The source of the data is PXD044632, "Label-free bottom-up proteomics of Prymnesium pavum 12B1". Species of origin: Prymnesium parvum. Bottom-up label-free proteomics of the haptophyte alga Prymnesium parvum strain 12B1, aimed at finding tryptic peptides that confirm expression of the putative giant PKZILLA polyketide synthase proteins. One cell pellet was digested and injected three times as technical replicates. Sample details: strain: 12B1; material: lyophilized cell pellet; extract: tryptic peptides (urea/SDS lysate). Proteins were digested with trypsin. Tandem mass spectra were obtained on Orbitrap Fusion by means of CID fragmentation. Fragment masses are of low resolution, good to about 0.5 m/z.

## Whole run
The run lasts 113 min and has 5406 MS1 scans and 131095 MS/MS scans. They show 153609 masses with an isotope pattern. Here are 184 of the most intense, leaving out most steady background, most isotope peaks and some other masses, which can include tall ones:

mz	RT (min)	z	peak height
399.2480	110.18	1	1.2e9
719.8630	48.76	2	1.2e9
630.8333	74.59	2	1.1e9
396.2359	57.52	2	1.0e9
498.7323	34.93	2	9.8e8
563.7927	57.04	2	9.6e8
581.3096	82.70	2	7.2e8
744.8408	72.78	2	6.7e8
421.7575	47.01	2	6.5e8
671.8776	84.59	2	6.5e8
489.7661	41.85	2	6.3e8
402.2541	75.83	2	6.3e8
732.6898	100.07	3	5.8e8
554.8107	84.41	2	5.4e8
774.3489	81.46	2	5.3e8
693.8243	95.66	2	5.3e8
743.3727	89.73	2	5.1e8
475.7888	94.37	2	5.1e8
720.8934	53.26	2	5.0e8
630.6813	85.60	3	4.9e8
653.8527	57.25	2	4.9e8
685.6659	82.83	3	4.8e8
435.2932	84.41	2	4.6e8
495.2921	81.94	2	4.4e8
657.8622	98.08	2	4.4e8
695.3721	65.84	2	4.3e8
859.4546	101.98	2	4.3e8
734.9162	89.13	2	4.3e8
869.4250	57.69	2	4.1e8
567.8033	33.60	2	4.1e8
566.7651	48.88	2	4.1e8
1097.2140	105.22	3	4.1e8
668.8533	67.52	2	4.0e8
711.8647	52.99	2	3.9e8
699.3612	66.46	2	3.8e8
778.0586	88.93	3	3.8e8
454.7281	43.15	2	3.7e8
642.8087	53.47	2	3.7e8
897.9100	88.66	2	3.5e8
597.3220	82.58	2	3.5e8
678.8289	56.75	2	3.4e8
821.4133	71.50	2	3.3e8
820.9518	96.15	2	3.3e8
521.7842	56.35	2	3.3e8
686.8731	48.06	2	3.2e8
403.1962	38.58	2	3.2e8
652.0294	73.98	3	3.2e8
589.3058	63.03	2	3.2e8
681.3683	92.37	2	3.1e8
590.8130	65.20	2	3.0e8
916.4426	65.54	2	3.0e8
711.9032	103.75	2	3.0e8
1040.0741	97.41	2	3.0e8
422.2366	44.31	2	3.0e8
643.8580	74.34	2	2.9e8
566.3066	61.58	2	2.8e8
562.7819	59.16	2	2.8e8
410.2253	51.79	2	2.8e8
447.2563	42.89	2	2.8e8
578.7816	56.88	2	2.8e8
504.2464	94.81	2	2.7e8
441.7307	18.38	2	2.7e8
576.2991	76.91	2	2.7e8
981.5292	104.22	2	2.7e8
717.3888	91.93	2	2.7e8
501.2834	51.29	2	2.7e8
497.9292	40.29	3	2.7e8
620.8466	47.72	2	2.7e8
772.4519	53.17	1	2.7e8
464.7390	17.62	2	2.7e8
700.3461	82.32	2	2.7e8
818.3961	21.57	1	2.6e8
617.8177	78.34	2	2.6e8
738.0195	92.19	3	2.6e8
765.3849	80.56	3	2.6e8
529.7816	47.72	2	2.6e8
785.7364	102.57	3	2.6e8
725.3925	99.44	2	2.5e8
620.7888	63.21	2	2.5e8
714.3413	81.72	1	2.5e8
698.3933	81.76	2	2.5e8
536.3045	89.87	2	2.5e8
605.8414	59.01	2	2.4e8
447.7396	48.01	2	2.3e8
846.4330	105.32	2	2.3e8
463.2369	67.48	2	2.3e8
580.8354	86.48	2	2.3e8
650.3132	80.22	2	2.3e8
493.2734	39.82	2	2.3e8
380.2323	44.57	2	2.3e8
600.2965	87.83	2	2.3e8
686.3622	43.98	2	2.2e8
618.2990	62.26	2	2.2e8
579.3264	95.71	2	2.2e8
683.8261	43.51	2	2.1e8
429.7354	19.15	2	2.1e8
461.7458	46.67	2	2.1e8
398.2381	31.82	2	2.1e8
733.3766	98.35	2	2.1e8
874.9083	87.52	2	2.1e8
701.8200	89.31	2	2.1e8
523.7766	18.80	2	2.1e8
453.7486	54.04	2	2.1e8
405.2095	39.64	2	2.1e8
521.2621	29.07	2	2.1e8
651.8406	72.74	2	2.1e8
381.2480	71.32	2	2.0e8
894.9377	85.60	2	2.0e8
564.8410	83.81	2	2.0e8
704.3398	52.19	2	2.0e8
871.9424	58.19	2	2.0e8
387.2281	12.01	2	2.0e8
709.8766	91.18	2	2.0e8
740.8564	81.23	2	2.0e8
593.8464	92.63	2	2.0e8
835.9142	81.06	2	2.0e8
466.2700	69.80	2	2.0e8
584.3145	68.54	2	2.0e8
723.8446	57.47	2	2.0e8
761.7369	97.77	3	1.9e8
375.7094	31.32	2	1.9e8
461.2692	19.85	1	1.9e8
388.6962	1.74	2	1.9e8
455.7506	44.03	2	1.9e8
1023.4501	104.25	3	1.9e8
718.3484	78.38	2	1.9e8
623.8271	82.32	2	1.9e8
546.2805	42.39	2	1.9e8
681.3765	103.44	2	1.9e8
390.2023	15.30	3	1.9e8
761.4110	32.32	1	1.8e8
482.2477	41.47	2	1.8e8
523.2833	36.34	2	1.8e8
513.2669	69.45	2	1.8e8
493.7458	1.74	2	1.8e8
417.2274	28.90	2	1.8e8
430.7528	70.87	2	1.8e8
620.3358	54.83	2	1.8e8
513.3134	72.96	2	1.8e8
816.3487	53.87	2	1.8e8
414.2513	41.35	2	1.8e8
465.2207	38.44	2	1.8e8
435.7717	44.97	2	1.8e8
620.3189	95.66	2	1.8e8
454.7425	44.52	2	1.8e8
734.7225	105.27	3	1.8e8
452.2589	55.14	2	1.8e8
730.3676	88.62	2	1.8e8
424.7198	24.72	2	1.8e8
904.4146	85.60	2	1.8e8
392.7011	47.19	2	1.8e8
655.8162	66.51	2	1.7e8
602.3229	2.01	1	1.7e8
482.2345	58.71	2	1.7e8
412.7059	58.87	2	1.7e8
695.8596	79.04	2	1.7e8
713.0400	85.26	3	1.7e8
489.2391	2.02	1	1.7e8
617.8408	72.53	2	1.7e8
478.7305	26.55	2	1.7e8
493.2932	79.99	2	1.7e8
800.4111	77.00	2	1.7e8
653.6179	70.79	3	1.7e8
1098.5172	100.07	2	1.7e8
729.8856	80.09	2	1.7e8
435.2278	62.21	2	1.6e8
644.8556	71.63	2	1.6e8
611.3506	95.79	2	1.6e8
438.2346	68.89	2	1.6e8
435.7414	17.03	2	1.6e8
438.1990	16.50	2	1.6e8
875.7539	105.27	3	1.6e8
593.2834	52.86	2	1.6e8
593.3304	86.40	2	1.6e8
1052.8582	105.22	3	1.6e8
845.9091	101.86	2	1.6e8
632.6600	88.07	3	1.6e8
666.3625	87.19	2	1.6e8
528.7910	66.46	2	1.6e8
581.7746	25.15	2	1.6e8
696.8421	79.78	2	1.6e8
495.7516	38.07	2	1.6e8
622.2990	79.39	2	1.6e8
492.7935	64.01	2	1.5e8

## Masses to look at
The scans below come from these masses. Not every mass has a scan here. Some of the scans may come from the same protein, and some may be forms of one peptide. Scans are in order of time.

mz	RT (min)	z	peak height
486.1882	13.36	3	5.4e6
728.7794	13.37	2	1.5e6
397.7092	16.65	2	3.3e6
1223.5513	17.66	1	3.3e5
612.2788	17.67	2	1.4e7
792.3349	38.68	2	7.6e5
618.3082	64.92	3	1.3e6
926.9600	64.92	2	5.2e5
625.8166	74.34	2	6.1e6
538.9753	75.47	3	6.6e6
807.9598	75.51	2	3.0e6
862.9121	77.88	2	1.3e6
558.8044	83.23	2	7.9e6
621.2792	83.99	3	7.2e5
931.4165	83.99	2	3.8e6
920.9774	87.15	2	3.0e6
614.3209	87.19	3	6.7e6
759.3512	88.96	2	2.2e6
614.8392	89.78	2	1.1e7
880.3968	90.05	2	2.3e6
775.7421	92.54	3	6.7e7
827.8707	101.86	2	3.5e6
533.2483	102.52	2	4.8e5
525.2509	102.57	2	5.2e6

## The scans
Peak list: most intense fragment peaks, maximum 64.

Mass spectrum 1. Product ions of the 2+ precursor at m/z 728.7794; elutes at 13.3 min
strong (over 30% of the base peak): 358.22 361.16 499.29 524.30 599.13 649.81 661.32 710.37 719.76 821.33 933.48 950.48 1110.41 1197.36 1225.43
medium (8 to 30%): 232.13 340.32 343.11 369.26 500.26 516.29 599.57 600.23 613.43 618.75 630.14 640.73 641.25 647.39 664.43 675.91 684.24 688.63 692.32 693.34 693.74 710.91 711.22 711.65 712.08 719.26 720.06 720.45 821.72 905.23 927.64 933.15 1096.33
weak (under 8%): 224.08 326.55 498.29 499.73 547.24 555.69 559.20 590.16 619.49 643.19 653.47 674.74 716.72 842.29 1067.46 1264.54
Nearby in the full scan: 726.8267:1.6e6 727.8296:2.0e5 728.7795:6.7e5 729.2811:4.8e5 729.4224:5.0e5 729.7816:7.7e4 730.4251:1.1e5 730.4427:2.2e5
Matched peaks:
361.16	y3 +EGR
524.30	y4 +Y
661.32	y5 +H
821.33	y6 +C[Carbamidomethyl]
950.48	y7 +E
1110.41	y8 +C[Carbamidomethyl]
555.69	y8++
1197.36	y9 +S
599.13	y9++
649.81	y10++ +T
693.34	y11++ +S
1096.33	b9
1225.43	b10 +E
613.43	b10++
343.11	y3-H2O
643.19	y5-H2O
590.16	y9-H2O++
640.73	y10-H2O++
684.24	y11-H2O++
1264.54	b11-H2O
232.13	y2 or a3
719.76	precursor-H2O++
Rank 1: ASTSC[Carbamidomethyl]EC[Carbamidomethyl]HYEGR
How sure: almost certain, 99%
From: peptidylprolyl isomerase (AB1Y20_022100, A0AB34JHT7)

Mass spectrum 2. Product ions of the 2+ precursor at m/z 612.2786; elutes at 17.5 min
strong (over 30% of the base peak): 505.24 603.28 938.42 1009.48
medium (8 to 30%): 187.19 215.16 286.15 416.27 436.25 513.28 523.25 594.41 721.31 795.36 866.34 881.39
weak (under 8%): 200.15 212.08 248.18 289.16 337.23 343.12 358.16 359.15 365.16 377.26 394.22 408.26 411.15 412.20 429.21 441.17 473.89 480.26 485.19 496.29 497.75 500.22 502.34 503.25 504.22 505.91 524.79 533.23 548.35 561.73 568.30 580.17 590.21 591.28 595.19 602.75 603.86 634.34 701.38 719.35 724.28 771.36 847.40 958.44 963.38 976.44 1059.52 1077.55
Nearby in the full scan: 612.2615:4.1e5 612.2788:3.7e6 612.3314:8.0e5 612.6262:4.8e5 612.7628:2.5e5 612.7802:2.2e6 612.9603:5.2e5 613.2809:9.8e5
Matched peaks:
248.18	y2 +TK
377.26	y3 +E
505.24	y4 +Q
634.34	y5 +E
721.31	y6 +S
881.39	y7 +C[Carbamidomethyl]
441.17	y7++
938.42	y8 +G
1009.48	y9 +A
215.16	b2 +TL
286.15	b3 +A
343.12	b4 +G
503.25	b5 +C[Carbamidomethyl]
590.21	b6 +S
719.35	b7 +E
847.40	b8 +Q
976.44	b9 +E
1077.55	b10 +T
359.15	y3-H2O
485.19	b5-H2O
701.38	b7-H2O
958.44	b9-H2O
1059.52	b10-H2O
187.19	a2
603.28	precursor-H2O++
504.22	b5 isotope
Rank 1: TLAGC[Carbamidomethyl]SEQETK
How sure: almost certain, 99%
From: peptidylprolyl isomerase (AB1Y20_022100, A0AB34JHT7)

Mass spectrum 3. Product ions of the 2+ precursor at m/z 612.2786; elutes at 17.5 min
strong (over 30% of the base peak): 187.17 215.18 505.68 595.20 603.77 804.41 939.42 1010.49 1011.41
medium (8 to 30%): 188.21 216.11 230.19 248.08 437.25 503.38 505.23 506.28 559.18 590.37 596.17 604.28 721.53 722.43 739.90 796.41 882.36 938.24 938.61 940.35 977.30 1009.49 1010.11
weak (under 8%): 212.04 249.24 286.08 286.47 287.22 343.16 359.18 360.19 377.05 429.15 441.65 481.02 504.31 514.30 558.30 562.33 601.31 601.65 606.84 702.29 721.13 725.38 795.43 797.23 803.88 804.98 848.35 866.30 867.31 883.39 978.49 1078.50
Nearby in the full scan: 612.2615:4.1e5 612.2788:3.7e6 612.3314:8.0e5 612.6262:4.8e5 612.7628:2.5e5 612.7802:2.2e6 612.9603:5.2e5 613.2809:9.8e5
Same precursor as scan 2 and at about the same time. Recurring here: that scan's b4, b5, b6, y2, y4, y6, y8 and y9.
Matched peaks:
248.08	y2 +TK
505.23	y4 +QE
721.53	y6 +SE
938.24	y8 +GC[Carbamidomethyl]
1009.49	y9 +A
215.18	b2 +TL
286.08	b3 +A
343.16	b4 +G
503.38	b5 +C[Carbamidomethyl]
590.37	b6 +S
230.19	y2-H2O
187.17	a2
603.77	precursor-H2O++
Rank 1: TLAGC[Carbamidomethyl]SEQETK
How sure: almost certain, 99%
From: peptidylprolyl isomerase (AB1Y20_022100, A0AB34JHT7)

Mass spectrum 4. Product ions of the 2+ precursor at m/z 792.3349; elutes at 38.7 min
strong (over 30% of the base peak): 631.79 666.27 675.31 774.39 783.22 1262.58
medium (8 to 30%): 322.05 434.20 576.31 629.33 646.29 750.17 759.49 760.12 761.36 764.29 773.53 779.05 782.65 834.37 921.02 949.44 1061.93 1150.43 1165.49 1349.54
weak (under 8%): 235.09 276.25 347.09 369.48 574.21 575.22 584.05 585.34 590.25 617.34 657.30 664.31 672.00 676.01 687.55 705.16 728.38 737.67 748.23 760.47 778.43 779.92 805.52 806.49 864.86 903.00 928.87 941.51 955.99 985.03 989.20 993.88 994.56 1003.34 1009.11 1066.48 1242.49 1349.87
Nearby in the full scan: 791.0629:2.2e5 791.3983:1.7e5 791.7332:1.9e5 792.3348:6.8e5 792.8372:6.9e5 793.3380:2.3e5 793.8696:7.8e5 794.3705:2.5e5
Matched peaks:
276.25	y2 +EK
347.09	y3 +A
434.20	y4 +S
576.31	y6 +AA
834.37	y8 +EE
949.44	y9 +D
1165.49	y11 +SE
1262.58	y12 +P
631.79	y12++
1349.54	y13 +S
675.31	y13++
235.09	b2 +YA
322.05	b3 +S
750.17	b7
1150.43	b11
666.27	y13-H2O++
617.34	b6-H2O
783.22	precursor-H2O++
Rank 1: YASPSEDEEAASAEK
How sure: almost certain, 99%
From: Cas1p 10 TM acyl transferase domain-containing protein (AB1Y20_007953, A0AB34IWE4)

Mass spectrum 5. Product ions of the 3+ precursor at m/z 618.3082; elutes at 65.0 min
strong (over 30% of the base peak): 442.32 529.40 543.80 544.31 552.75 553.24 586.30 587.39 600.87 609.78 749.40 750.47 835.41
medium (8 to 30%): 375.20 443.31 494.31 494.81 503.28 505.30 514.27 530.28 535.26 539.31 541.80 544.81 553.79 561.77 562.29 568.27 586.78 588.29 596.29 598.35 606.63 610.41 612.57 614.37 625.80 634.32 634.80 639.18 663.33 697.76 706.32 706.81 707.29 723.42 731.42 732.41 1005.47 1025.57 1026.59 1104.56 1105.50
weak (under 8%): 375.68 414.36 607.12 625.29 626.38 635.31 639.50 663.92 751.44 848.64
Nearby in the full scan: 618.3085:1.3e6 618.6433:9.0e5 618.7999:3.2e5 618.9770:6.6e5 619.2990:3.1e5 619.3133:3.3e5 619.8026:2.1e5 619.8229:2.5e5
Matched peaks:
442.32	y4
529.40	y5 +S
586.30	y6 +G
749.40	y7 +Y
848.64	y8 +V
414.36	b4
1005.47	b11
503.28	b11++
1104.56	b12 +V
552.75	b12++
634.32	b13++ +Y
706.81	b15++ +GS
568.27	y6-H2O
731.42	y7-H2O
543.80	b12-H2O++
625.29	b13-H2O++
443.31	y4 isotope
Rank 1: KADVSAGSGMTVYGSPLGR
How sure: highly likely, 90%
From: Protein kinase domain-containing protein (AB1Y20_012103, A0AB34IQ98)

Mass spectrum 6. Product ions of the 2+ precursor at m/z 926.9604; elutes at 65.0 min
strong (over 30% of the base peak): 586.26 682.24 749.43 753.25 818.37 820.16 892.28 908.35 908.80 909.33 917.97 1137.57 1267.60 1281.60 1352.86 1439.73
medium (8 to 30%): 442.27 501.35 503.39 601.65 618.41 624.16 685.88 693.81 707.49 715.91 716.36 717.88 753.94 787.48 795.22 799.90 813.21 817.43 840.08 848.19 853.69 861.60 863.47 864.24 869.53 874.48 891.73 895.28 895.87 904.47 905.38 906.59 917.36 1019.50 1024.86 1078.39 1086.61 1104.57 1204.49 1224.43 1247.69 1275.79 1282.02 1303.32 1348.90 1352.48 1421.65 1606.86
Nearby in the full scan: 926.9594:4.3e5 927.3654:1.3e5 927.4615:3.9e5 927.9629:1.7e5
Same neutral mass as scan 5, in a different charge state and at about the same time. Shared peaks include that scan's b11++, b12, y4, y6 and y7.
Matched peaks:
442.27	y4
586.26	y6 +GS
749.43	y7 +Y
1137.57	y11
1281.60	y13 +GS
1352.86	y14 +A
1439.73	y15 +S
501.35	b5
716.36	b8 +AGS
904.47	b10 +GM
503.39	b11++ +T
1104.57	b12 +V
1267.60	b13 +Y
840.08	b18++
1086.61	b12-H2O
917.97	precursor-H2O++
905.38	b10 isotope
Rank 1: KADVSAGSGMTVYGSPLGR
How sure: almost certain, 99%
From: Protein kinase domain-containing protein (AB1Y20_012103, A0AB34IQ98)

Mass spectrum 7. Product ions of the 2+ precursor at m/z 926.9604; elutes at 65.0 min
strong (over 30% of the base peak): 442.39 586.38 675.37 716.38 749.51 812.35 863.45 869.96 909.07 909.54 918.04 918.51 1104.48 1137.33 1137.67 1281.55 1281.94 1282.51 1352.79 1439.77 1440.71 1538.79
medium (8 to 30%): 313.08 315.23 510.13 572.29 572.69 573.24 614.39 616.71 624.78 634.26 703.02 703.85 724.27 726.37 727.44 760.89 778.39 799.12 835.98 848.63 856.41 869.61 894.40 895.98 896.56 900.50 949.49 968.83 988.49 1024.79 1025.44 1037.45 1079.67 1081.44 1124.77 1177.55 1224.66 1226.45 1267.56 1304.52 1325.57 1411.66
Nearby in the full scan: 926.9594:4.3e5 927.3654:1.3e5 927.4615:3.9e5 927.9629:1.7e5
Same precursor as scan 6 and at about the same time. Shared peaks include that scan's b13, y4, y6, y7, y11, y13, y14 and y15.
Matched peaks:
442.39	y4
586.38	y6 +GS
749.51	y7 +Y
848.63	y8 +V
949.49	y9 +T
1137.67	y11 +GM
1224.66	y12 +S
1281.55	y13 +G
1352.79	y14 +A
1439.77	y15 +S
1538.79	y16 +V
315.23	b3 +KAD
572.29	b6 +VSA
716.38	b8 +GS
1104.48	b12
1267.56	b13 +Y
1411.66	b15 +GS
988.49	b11-NH3
918.04	precursor-H2O++
Rank 1: KADVSAGSGMTVYGSPLGR
How sure: almost certain, 99%
From: Protein kinase domain-containing protein (AB1Y20_012103, A0AB34IQ98)

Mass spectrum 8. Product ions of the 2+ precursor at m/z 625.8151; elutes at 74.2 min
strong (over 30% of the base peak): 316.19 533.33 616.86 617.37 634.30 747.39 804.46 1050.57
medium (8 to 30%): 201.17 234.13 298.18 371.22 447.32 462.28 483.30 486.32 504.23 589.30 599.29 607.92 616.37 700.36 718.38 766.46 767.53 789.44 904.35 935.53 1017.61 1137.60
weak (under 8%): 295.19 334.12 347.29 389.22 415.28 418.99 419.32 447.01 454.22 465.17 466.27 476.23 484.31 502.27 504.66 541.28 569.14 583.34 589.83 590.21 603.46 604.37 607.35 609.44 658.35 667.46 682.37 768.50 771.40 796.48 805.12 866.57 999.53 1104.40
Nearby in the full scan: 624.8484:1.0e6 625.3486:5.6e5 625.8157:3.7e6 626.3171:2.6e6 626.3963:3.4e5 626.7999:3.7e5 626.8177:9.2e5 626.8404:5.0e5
Matched peaks:
234.13	y2 +SK
347.29	y3 +I
462.28	y4 +D
533.33	y5 +A
634.30	y6 +T
747.39	y7 +L
804.46	y8 +G
935.53	y9 +M
1050.57	y10 +D
1137.60	y11 +S
201.17	b2 +IS
316.19	b3 +D
447.32	b4 +M
504.23	b5 +G
718.38	b7 +LT
789.44	b8 +A
904.35	b9 +D
1017.61	b10 +I
616.37	y6-H2O
298.18	b3-H2O
486.32	b5-H2O
599.29	b6-H2O
700.36	b7-H2O
771.40	b8-H2O
999.53	b10-H2O
419.32	a4
476.23	a5
589.30	a6
616.86	precursor-H2O++
Rank 1: ISDMGLTADISK
How sure: almost certain, 99%
From: Protein kinase domain-containing protein (AB1Y20_012103, A0AB34IQ98)

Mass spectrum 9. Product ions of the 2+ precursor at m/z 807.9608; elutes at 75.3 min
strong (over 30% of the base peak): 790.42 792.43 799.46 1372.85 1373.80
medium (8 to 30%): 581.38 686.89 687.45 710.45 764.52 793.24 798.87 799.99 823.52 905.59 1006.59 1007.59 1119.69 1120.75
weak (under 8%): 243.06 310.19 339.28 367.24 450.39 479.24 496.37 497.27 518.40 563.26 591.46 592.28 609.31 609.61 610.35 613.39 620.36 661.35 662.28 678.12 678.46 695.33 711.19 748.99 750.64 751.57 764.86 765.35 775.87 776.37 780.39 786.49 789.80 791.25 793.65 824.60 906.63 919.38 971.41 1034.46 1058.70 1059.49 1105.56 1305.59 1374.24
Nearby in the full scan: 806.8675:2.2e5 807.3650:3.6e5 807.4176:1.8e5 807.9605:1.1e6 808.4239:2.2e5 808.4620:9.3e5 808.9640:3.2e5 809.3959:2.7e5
Matched peaks:
310.19	y2 +YK
695.33	y6
792.43	y7 +P
905.59	y8 +L
1006.59	y9 +T
1119.69	y10 +I
1372.85	y13 +PGV
686.89	y13++
243.06	b2 +NK
496.37	b5 +PGV
609.31	b6 +I
710.45	b7 +T
823.52	b8 +L
479.24	b5-NH3
581.38	a6
798.87	precursor-H2O++
793.24	y7 isotope
824.60	b8 isotope
906.63	y8 isotope
1120.75	y10 isotope
1373.80	y13 isotope
Rank 1: NKPGVITLPSGLQYK
How sure: almost certain, 99%
From: peptidylprolyl isomerase (AB1Y20_022100, A0AB34JHT7)

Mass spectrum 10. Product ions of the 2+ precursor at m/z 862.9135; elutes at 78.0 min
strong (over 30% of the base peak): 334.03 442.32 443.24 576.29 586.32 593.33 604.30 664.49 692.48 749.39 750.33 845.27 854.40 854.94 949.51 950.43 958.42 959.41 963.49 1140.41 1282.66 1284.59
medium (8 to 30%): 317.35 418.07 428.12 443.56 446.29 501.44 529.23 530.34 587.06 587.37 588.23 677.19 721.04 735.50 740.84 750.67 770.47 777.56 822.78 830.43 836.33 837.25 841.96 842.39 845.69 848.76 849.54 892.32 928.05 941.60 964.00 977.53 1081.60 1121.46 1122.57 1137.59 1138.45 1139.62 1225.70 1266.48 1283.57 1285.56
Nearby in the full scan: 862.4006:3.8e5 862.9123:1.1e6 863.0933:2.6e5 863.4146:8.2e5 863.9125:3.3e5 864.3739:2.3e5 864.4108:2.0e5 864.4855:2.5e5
Against scan 5, the neutral mass is about 128.09 Da lighter. Recurring here: that scan's y4, y5, y6 and y7.
Matched peaks:
442.32	y4
529.23	y5 +S
586.32	y6 +G
749.39	y7 +Y
949.51	y9 +TV
1137.59	y11 +GM
501.44	b6
830.43	y8-H2O
958.42	b11-H2O
1121.46	b12-H2O
750.33	y7 isotope
Rank 1: ADVSAGSGMTVYGSPLGR
How sure: almost certain, 99%
From: Protein kinase domain-containing protein (AB1Y20_012103, A0AB34IQ98)

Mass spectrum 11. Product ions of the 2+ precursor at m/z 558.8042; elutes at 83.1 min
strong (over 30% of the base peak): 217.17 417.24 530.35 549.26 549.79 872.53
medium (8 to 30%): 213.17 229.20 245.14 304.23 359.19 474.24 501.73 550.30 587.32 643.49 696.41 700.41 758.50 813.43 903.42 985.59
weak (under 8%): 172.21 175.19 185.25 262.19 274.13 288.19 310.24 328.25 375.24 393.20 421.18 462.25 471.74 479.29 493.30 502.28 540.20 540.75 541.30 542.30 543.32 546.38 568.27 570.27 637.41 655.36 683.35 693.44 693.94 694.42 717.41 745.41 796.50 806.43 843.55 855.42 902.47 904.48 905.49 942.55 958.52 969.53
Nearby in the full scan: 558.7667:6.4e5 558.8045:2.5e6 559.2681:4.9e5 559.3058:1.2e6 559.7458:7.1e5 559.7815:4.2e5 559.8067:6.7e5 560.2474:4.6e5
Matched peaks:
175.19	y1 +R
304.23	y2 +E
417.24	y3 +I
530.35	y4 +L
643.49	y5 +I
758.50	y6 +D
872.53	y7 +N
985.59	y8 +L
493.30	y8++
245.14	b2 +ML
359.19	b3 +N
474.24	b4 +D
587.32	b5 +I
700.41	b6 +L
813.43	b7 +I
942.55	b8 +E
855.42	y7-NH3
570.27	b5-NH3
683.35	b6-NH3
796.50	b7-NH3
217.17	a2
549.79	precursor-H2O++
Rank 1: MLNDILIER
How sure: almost certain, 99%
From: Protein kinase domain-containing protein (AB1Y20_012103, A0AB34IQ98)

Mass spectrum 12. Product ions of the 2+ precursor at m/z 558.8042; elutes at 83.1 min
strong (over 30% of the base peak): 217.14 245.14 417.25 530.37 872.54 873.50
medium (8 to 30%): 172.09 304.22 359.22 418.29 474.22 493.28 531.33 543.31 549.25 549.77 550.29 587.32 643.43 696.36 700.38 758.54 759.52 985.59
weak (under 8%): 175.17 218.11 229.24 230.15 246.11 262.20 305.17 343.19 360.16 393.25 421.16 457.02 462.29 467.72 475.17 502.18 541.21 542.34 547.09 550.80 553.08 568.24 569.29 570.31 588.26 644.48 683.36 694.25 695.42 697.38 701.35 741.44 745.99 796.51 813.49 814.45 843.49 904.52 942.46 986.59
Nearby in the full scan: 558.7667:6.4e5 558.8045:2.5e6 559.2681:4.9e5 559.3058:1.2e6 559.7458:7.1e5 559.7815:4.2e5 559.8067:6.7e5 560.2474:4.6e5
Same precursor as scan 11 and at about the same time. Shared peaks include scan 11's y2, y3, y4, y5, y6, y7, y8 and y8++.
Matched peaks:
175.17	y1 +R
304.22	y2 +E
417.25	y3 +I
530.37	y4 +L
643.43	y5 +I
758.54	y6 +D
872.54	y7 +N
985.59	y8 +L
493.28	y8++
245.14	b2 +ML
359.22	b3 +N
474.22	b4 +D
587.32	b5 +I
700.38	b6 +L
813.49	b7 +I
942.46	b8 +E
741.44	y6-NH3
569.29	b5-H2O
570.31	b5-NH3
683.36	b6-NH3
796.51	b7-NH3
217.14	a2
549.77	precursor-H2O++
418.29	y3 isotope
475.17	b4 isotope
531.33	y4 isotope
588.26	b5 isotope
644.48	y5 isotope
701.35	b6 isotope
759.52	y6 isotope
814.45	b7 isotope
873.50	y7 isotope
986.59	y8 isotope
Rank 1: MLNDILIER
How sure: almost certain, 99%
From: Protein kinase domain-containing protein (AB1Y20_012103, A0AB34IQ98)

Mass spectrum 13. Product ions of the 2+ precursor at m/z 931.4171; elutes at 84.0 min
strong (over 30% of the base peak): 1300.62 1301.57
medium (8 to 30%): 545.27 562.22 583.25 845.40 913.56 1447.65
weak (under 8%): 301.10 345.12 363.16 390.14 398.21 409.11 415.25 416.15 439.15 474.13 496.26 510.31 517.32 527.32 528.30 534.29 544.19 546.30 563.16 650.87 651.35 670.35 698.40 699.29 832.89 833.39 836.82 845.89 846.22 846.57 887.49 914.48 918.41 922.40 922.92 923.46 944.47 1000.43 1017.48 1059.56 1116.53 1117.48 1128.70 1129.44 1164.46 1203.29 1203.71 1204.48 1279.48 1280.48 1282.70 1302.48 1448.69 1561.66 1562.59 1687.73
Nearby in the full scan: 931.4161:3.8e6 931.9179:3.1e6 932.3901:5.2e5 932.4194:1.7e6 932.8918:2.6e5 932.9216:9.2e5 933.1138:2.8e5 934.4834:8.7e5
Matched peaks:
409.11	y3 +YAR
496.26	y4 +S
583.25	y5 +S
698.40	y6 +D
845.40	y7 +F
944.47	y8 +V
1059.56	y9 +D
1116.53	y10 +G
1300.62	y12 +PS
650.87	y12++
1447.65	y13 +F
1561.66	y14 +N
301.10	b3 +TAQ
415.25	b4 +N
562.22	b5 +F
918.41	b9
1017.48	b10 +V
1164.46	b11 +F
1279.48	b12 +D
1687.73	b16
1282.70	y12-H2O
398.21	b4-NH3
544.19	b5-H2O
545.27	b5-NH3
1000.43	b10-NH3
534.29	a5
922.40	precursor-H2O++
546.30	b5-NH3 isotope
563.16	b5 isotope
699.29	y6 isotope
1117.48	y10 isotope
1280.48	b12 isotope
1301.57	y12 isotope
1448.69	y13 isotope
1562.59	y14 isotope
Rank 1: TAQNFPSGDVFDSSYAR
How sure: almost certain, 99%
From: peptidylprolyl isomerase (AB1Y20_022100, A0AB34JHT7)

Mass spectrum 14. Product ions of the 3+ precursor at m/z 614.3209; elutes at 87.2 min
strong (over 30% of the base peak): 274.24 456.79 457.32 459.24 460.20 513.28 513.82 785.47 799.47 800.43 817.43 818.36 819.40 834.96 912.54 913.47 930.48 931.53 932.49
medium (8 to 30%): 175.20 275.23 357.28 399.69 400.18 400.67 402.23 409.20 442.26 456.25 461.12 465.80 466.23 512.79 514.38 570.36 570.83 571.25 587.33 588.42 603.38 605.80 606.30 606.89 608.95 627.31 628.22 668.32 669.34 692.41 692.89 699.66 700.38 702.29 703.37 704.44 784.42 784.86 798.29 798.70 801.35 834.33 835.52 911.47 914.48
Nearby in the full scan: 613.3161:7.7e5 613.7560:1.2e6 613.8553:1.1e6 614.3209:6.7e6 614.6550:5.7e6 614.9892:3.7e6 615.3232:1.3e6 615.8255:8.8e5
Matched peaks:
175.20	y1 +R
274.24	y2 +V
402.23	y3 +Q
459.24	y4 +G
587.33	y5 +Q
702.29	y6 +D
817.43	y7 +D
409.20	y7++
930.48	y8 +L
466.23	y8++
357.28	b3 +DLK
399.69	b7++
911.47	b8 +L
456.25	b8++
513.28	b9++ +L
784.42	b14++
442.26	y4-NH3
Rank 1: DLKPMNVLLDDQGQVR
How sure: almost certain, 99%
From: Protein kinase domain-containing protein (AB1Y20_012103, A0AB34IQ98)

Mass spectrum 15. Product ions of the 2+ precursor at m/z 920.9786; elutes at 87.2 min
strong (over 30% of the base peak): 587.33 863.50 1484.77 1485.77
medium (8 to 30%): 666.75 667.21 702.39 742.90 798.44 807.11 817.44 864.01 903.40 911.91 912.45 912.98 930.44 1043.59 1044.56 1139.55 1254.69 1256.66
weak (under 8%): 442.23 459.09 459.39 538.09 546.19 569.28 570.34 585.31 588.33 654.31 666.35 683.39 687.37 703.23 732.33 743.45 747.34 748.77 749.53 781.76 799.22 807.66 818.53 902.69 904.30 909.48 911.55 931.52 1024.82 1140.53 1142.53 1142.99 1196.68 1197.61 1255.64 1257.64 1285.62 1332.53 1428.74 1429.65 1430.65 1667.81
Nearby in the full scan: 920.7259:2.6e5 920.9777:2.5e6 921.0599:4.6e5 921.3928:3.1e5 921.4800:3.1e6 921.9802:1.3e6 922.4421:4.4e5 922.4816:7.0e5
Same neutral mass as scan 14, at another charge and at about the same time. Shared peaks include that scan's b8, y4, y5, y6, y7 and y8.
Matched peaks:
459.39	y4
587.33	y5 +Q
702.39	y6 +D
817.44	y7 +D
930.44	y8 +L
1043.59	y9 +L
1256.66	y11 +NV
1484.77	y13 +PM
742.90	y13++
807.11	y14++ +K
863.50	y15++ +L
585.31	b5
798.44	b7 +NV
911.55	b8 +L
1139.55	b10 +LD
1254.69	b11 +D
442.23	y4-NH3
569.28	y5-H2O
911.91	precursor-H2O++
588.33	y5 isotope
703.23	y6 isotope
818.53	y7 isotope
931.52	y8 isotope
1044.56	y9 isotope
1140.53	b10 isotope
1255.64	b11 isotope
1257.64	y11 isotope
1485.77	y13 isotope
Rank 1: DLKPMNVLLDDQGQVR
How sure: almost certain, 99%
From: Protein kinase domain-containing protein (AB1Y20_012103, A0AB34IQ98)

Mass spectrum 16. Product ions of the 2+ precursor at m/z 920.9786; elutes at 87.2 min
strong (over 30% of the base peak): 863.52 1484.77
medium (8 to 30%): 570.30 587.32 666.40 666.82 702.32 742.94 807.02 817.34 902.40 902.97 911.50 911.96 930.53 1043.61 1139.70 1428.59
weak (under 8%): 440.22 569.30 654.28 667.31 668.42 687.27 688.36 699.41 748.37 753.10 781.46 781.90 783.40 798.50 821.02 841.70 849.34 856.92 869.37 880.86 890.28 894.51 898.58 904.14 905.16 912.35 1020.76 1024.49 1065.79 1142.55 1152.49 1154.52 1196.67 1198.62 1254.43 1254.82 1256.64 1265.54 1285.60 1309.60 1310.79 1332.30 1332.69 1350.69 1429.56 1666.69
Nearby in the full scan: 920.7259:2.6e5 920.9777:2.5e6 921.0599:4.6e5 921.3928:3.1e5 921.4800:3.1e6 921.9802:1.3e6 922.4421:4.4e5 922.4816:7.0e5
Same precursor as scan 15 and at about the same time. The peaks in common include that scan's y7, y8, y9, y11, y13, y13++, y14++ and y15++.
Matched peaks:
587.32	y5
702.32	y6 +D
817.34	y7 +D
930.53	y8 +L
1043.61	y9 +L
1142.55	y10 +V
1256.64	y11 +N
1484.77	y13 +PM
742.94	y13++
807.02	y14++ +K
863.52	y15++ +L
699.41	b6
798.50	b7 +V
911.50	b8 +L
1024.49	b9 +L
1139.70	b10 +D
1254.82	b11 +D
1666.69	b15
569.30	y5-H2O
781.46	b7-NH3
894.51	b8-NH3
570.30	y5-NH3 or b10++
911.96	precursor-H2O++
Rank 1: DLKPMNVLLDDQGQVR
How sure: almost certain, 99%
From: Protein kinase domain-containing protein (AB1Y20_012103, A0AB34IQ98)

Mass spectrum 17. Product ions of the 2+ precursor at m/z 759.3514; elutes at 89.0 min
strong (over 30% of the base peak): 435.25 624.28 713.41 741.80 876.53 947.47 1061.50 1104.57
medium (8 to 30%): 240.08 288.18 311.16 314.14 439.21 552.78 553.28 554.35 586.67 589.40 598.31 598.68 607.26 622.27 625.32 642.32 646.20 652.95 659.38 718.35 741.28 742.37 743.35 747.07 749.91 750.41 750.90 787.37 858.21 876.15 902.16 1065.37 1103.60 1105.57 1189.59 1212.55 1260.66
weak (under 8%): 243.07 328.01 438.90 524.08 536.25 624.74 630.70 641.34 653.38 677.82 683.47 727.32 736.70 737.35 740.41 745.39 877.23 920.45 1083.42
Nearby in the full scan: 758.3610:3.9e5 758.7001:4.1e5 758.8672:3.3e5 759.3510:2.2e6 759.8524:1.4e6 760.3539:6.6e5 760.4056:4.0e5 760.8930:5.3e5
Matched peaks:
288.18	y2 +LR
435.25	y3 +F
598.31	y4 +Y
713.41	y5 +D
876.53	y6 +Y
438.90	y6++
947.47	y7 +A
1061.50	y8 +N
1189.59	y9 +Q
1260.66	y10 +A
630.70	y10++
642.32	b6
920.45	b8 +YD
1083.42	b9 +Y
240.08	b2-H2O
311.16	b3-H2O
439.21	b4-H2O
553.28	b5-H2O
624.28	b6-H2O
787.37	b7-H2O
1065.37	b9-H2O
1212.55	b10-H2O
750.41	precursor-H2O++
554.35	b5-H2O isotope
Rank 1: EQAQNAYDYFLR
How sure: almost certain, 99%
From: Transmembrane protein 231 (AB1Y20_014269, A0AB34IGA4)

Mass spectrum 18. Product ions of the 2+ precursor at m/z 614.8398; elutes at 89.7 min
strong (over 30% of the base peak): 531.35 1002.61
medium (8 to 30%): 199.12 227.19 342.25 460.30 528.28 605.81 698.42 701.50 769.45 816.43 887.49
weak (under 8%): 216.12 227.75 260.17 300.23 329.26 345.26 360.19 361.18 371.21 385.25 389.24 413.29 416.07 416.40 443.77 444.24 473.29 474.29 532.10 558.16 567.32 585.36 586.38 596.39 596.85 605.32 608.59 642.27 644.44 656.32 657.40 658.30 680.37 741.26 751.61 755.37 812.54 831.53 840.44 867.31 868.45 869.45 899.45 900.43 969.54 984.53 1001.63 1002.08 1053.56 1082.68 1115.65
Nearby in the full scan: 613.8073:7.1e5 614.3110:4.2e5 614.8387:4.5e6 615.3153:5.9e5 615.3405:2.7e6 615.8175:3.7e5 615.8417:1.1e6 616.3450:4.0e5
Matched peaks:
260.17	y2 +LK
389.24	y3 +E
460.30	y4 +A
531.35	y5 +A
644.44	y6 +I
701.50	y7 +G
816.43	y8 +D
887.49	y9 +A
1002.61	y10 +D
227.19	b2 +LL
342.25	b3 +D
413.29	b4 +A
528.28	b5 +D
585.36	b6 +G
698.42	b7 +I
769.45	b8 +A
840.44	b9 +A
969.54	b10 +E
1082.68	b11 +L
371.21	y3-H2O
869.45	y9-H2O
984.53	y10-H2O
567.32	b6-H2O
680.37	b7-H2O
199.12	a2
385.25	a4
605.81	precursor-H2O++
586.38	b6 isotope
Rank 1: LLDADGIAAELK
How sure: almost certain, 99%
From: peptidylprolyl isomerase (AB1Y20_022100, A0AB34JHT7)

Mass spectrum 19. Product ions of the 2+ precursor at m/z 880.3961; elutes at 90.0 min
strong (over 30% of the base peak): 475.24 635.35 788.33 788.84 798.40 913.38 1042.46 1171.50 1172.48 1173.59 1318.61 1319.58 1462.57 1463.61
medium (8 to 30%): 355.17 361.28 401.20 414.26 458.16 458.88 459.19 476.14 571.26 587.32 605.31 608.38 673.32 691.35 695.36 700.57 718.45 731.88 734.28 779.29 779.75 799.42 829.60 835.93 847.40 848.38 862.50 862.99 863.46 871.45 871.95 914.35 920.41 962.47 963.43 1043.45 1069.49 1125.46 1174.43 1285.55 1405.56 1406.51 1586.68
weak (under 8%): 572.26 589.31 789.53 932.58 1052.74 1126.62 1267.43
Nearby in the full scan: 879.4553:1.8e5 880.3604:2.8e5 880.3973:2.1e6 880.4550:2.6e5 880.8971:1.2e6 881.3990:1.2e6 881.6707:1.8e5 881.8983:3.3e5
Matched peaks:
361.28	y3 +SVR
475.24	y4 +N
635.35	y5 +C[Carbamidomethyl]
798.40	y6 +Y
913.38	y7 +D
1042.46	y8 +E
1171.50	y9 +E
1318.61	y10 +F
1405.56	y11 +S
1462.57	y12 +G
731.88	y12++
788.33	y13++ +I
355.17	b4
589.31	b6 +SF
718.45	b7 +E
847.40	b8 +E
962.47	b9 +D
1125.46	b10 +Y
1285.55	b11 +C[Carbamidomethyl]
571.26	b6-H2O
1267.43	b11-H2O
414.26	a5
871.45	precursor-H2O++
476.14	y4 isotope
799.42	y6 isotope
848.38	b8 isotope
914.35	y7 isotope
963.43	b9 isotope
1043.45	y8 isotope
1126.62	b10 isotope
1172.48	y9 isotope
1319.58	y10 isotope
1406.51	y11 isotope
1463.61	y12 isotope
Rank 1: LAIGSFEEDYC[Carbamidomethyl]NSVR
How sure: almost certain, 99%
From: Uncharacterized protein (AB1Y20_012623, A0AB34IJX4)

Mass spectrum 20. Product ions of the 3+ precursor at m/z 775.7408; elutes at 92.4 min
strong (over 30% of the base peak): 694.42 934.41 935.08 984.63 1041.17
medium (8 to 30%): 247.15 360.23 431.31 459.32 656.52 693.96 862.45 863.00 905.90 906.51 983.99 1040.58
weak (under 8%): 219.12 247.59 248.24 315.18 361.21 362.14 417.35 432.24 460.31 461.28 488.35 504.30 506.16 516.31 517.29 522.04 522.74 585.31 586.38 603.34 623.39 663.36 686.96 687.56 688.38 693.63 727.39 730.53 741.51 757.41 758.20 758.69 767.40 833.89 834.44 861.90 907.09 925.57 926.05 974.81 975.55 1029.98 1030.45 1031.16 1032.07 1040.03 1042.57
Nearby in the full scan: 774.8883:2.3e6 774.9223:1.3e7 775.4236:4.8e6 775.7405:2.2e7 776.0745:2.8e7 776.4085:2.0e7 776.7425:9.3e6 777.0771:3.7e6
Matched peaks: no assignments
Rank 1: not identified

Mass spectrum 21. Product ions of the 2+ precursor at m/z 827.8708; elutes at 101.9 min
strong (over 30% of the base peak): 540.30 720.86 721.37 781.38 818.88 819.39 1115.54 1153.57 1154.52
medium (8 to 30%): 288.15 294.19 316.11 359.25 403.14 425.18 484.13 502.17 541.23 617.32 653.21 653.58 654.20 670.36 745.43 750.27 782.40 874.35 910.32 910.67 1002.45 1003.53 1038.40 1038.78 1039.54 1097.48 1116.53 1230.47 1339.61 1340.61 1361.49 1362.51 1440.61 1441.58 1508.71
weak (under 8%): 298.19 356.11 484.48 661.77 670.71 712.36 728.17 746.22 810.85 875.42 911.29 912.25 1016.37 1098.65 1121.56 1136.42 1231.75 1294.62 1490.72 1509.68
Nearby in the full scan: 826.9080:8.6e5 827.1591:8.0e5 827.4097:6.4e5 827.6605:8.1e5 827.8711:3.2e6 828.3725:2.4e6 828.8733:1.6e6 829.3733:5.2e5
Matched peaks:
294.19	y2 +FK
425.18	y3 +M
540.30	y4 +D
653.21	y5 +I
781.38	y6 +Q
910.32	y7 +E
1038.40	y8 +Q
1153.57	y9 +D
1339.61	y10 +W
670.36	y10++
1440.61	y11 +T
720.86	y11++
316.11	b3 +DVT
502.17	b4 +W
617.32	b5 +D
745.43	b6 +Q
874.35	b7 +E
1002.45	b8 +Q
1115.54	b9 +I
1230.47	b10 +D
1361.49	b11 +M
1508.71	b12 +F
1136.42	y9-NH3
298.19	b3-H2O
484.13	b4-H2O
728.17	b6-NH3
1097.48	b9-H2O
1490.72	b12-H2O
288.15	a3
818.88	precursor-H2O++
541.23	y4 isotope
782.40	y6 isotope
875.42	b7 isotope
1003.53	b8 isotope
1098.65	b9-H2O isotope
1116.53	b9 isotope
1154.52	y9 isotope
1340.61	y10 isotope
1362.51	b11 isotope
1441.58	y11 isotope
1509.68	b12 isotope
Rank 1: DVTWDQEQIDMFK
How sure: almost certain, 99%
From: Protein kinase domain-containing protein (AB1Y20_012103, A0AB34IQ98)

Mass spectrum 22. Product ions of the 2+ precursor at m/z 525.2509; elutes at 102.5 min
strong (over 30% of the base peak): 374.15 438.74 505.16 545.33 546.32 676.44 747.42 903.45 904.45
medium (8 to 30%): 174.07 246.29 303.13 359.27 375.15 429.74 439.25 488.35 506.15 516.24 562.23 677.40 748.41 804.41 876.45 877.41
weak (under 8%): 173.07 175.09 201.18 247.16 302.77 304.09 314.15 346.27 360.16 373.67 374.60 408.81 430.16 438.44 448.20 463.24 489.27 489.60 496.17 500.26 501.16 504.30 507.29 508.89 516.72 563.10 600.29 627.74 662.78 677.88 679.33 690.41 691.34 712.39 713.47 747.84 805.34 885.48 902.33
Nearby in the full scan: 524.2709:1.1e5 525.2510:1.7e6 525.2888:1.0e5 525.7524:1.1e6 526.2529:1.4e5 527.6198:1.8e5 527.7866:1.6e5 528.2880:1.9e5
Matched peaks:
246.29	y2 +VK
359.27	y3 +L
488.35	y4 +E
545.33	y5 +G
676.44	y6 +M
747.42	y7 +A
876.45	y8 +E
438.74	y8++
174.07	b1 +[Acetyl]-M
303.13	b2 +E
374.15	b3 +A
505.16	b4 +M
562.23	b5 +G
691.34	b6 +E
804.41	b7 +L
903.45	b8 +V
429.74	y8-H2O++
516.24	precursor-H2O++
360.16	y3 isotope
489.27	y4 isotope
506.15	b4 isotope
546.32	y5 isotope
563.10	b5 isotope
677.40	y6 isotope
805.34	b7 isotope
877.41	y8 isotope
904.45	b8 isotope
Rank 1: [Acetyl]-MEAMGELVK
How sure: almost certain, 99%
From: Protein kinase domain-containing protein (AB1Y20_012103, A0AB34IQ98)

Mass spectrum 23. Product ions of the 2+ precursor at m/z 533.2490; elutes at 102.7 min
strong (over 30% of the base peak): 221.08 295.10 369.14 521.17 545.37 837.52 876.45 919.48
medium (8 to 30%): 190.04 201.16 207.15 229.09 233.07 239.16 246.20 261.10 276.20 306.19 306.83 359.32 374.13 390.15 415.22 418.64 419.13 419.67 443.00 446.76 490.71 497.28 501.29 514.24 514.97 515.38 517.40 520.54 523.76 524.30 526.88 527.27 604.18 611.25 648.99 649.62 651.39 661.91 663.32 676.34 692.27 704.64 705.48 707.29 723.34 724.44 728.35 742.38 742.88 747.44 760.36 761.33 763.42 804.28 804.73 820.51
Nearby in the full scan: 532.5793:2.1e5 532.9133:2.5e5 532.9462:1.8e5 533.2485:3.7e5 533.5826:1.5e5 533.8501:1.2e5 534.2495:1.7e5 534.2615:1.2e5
Relative to scan 22, the neutral mass is about 16.00 Da heavier. Recurring here: scan 22's y2, y3, y5, y6, y7 and y8. Shifted by that mass: scan 22's b1 to 190.04, b3 to 390.15, b4 to 521.17, b6 to 707.29, b8 to 919.48.
Matched peaks:
246.20	y2 +VK
359.32	y3 +L
545.37	y5 +GE
676.34	y6 +M
747.44	y7 +A
876.45	y8 +E
190.04	b1 +[Acetyl]-M[Oxidation]
390.15	b3 +EA
521.17	b4 +M
707.29	b6 +GE
919.48	b8 +LV
524.30	precursor-H2O++
Rank 1: [Acetyl]-M[Oxidation]EAMGELVK
How sure: highly likely, 95%
From: Protein kinase domain-containing protein (AB1Y20_012103, A0AB34IQ98)

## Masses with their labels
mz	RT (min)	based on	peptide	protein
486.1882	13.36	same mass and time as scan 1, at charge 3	ASTSC[Carbamidomethyl]EC[Carbamidomethyl]HYEGR	peptidylprolyl isomerase (A0AB34JHT7)
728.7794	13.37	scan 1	ASTSC[Carbamidomethyl]EC[Carbamidomethyl]HYEGR	peptidylprolyl isomerase (A0AB34JHT7)
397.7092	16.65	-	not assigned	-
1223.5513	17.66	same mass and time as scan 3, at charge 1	TLAGC[Carbamidomethyl]SEQETK	peptidylprolyl isomerase (A0AB34JHT7)
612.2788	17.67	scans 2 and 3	TLAGC[Carbamidomethyl]SEQETK	peptidylprolyl isomerase (A0AB34JHT7)
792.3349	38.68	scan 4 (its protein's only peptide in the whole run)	YASPSEDEEAASAEK	Cas1p 10 TM acyl transferase domain-containing protein (A0AB34IWE4) (rests on one peptide)
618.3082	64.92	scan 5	KADVSAGSGMTVYGSPLGR	Protein kinase domain-containing protein (A0AB34IQ98)
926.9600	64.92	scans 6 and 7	KADVSAGSGMTVYGSPLGR	Protein kinase domain-containing protein (A0AB34IQ98)
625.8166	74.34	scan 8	ISDMGLTADISK	Protein kinase domain-containing protein (A0AB34IQ98)
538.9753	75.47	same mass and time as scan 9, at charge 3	NKPGVITLPSGLQYK	peptidylprolyl isomerase (A0AB34JHT7)
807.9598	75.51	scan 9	NKPGVITLPSGLQYK	peptidylprolyl isomerase (A0AB34JHT7)
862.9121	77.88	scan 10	ADVSAGSGMTVYGSPLGR	Protein kinase domain-containing protein (A0AB34IQ98)
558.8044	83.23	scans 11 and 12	MLNDILIER	Protein kinase domain-containing protein (A0AB34IQ98)
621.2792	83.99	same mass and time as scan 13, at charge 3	TAQNFPSGDVFDSSYAR	peptidylprolyl isomerase (A0AB34JHT7)
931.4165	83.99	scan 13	TAQNFPSGDVFDSSYAR	peptidylprolyl isomerase (A0AB34JHT7)
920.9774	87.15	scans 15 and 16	DLKPMNVLLDDQGQVR	Protein kinase domain-containing protein (A0AB34IQ98)
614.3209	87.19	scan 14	DLKPMNVLLDDQGQVR	Protein kinase domain-containing protein (A0AB34IQ98)
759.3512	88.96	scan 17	EQAQNAYDYFLR	Transmembrane protein 231 (A0AB34IGA4)
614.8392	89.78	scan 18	LLDADGIAAELK	peptidylprolyl isomerase (A0AB34JHT7)
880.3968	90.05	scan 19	LAIGSFEEDYC[Carbamidomethyl]NSVR	Uncharacterized protein (A0AB34IJX4)
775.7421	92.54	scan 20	not assigned	-
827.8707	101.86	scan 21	DVTWDQEQIDMFK	Protein kinase domain-containing protein (A0AB34IQ98)
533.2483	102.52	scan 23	[Acetyl]-M[Oxidation]EAMGELVK	Protein kinase domain-containing protein (A0AB34IQ98)
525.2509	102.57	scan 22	[Acetyl]-MEAMGELVK	Protein kinase domain-containing protein (A0AB34IQ98)

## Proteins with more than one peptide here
- Scans 1, 2, 3, 9, 13 and 18: 5 peptides of peptidylprolyl isomerase (AB1Y20_022100, A0AB34JHT7). These scans cover residues 34-48, 61-89, 165-175 and 182-193 of its 225 residues.
- Scans 5, 6, 7, 8, 10, 11, 12, 14, 15, 16, 21, 22 and 23: 7 peptides of Protein kinase domain-containing protein (AB1Y20_012103, A0AB34IQ98). These scans cover residues 1-9, 41-59, 179-187, 267-294 and 434-446 of its 484 residues.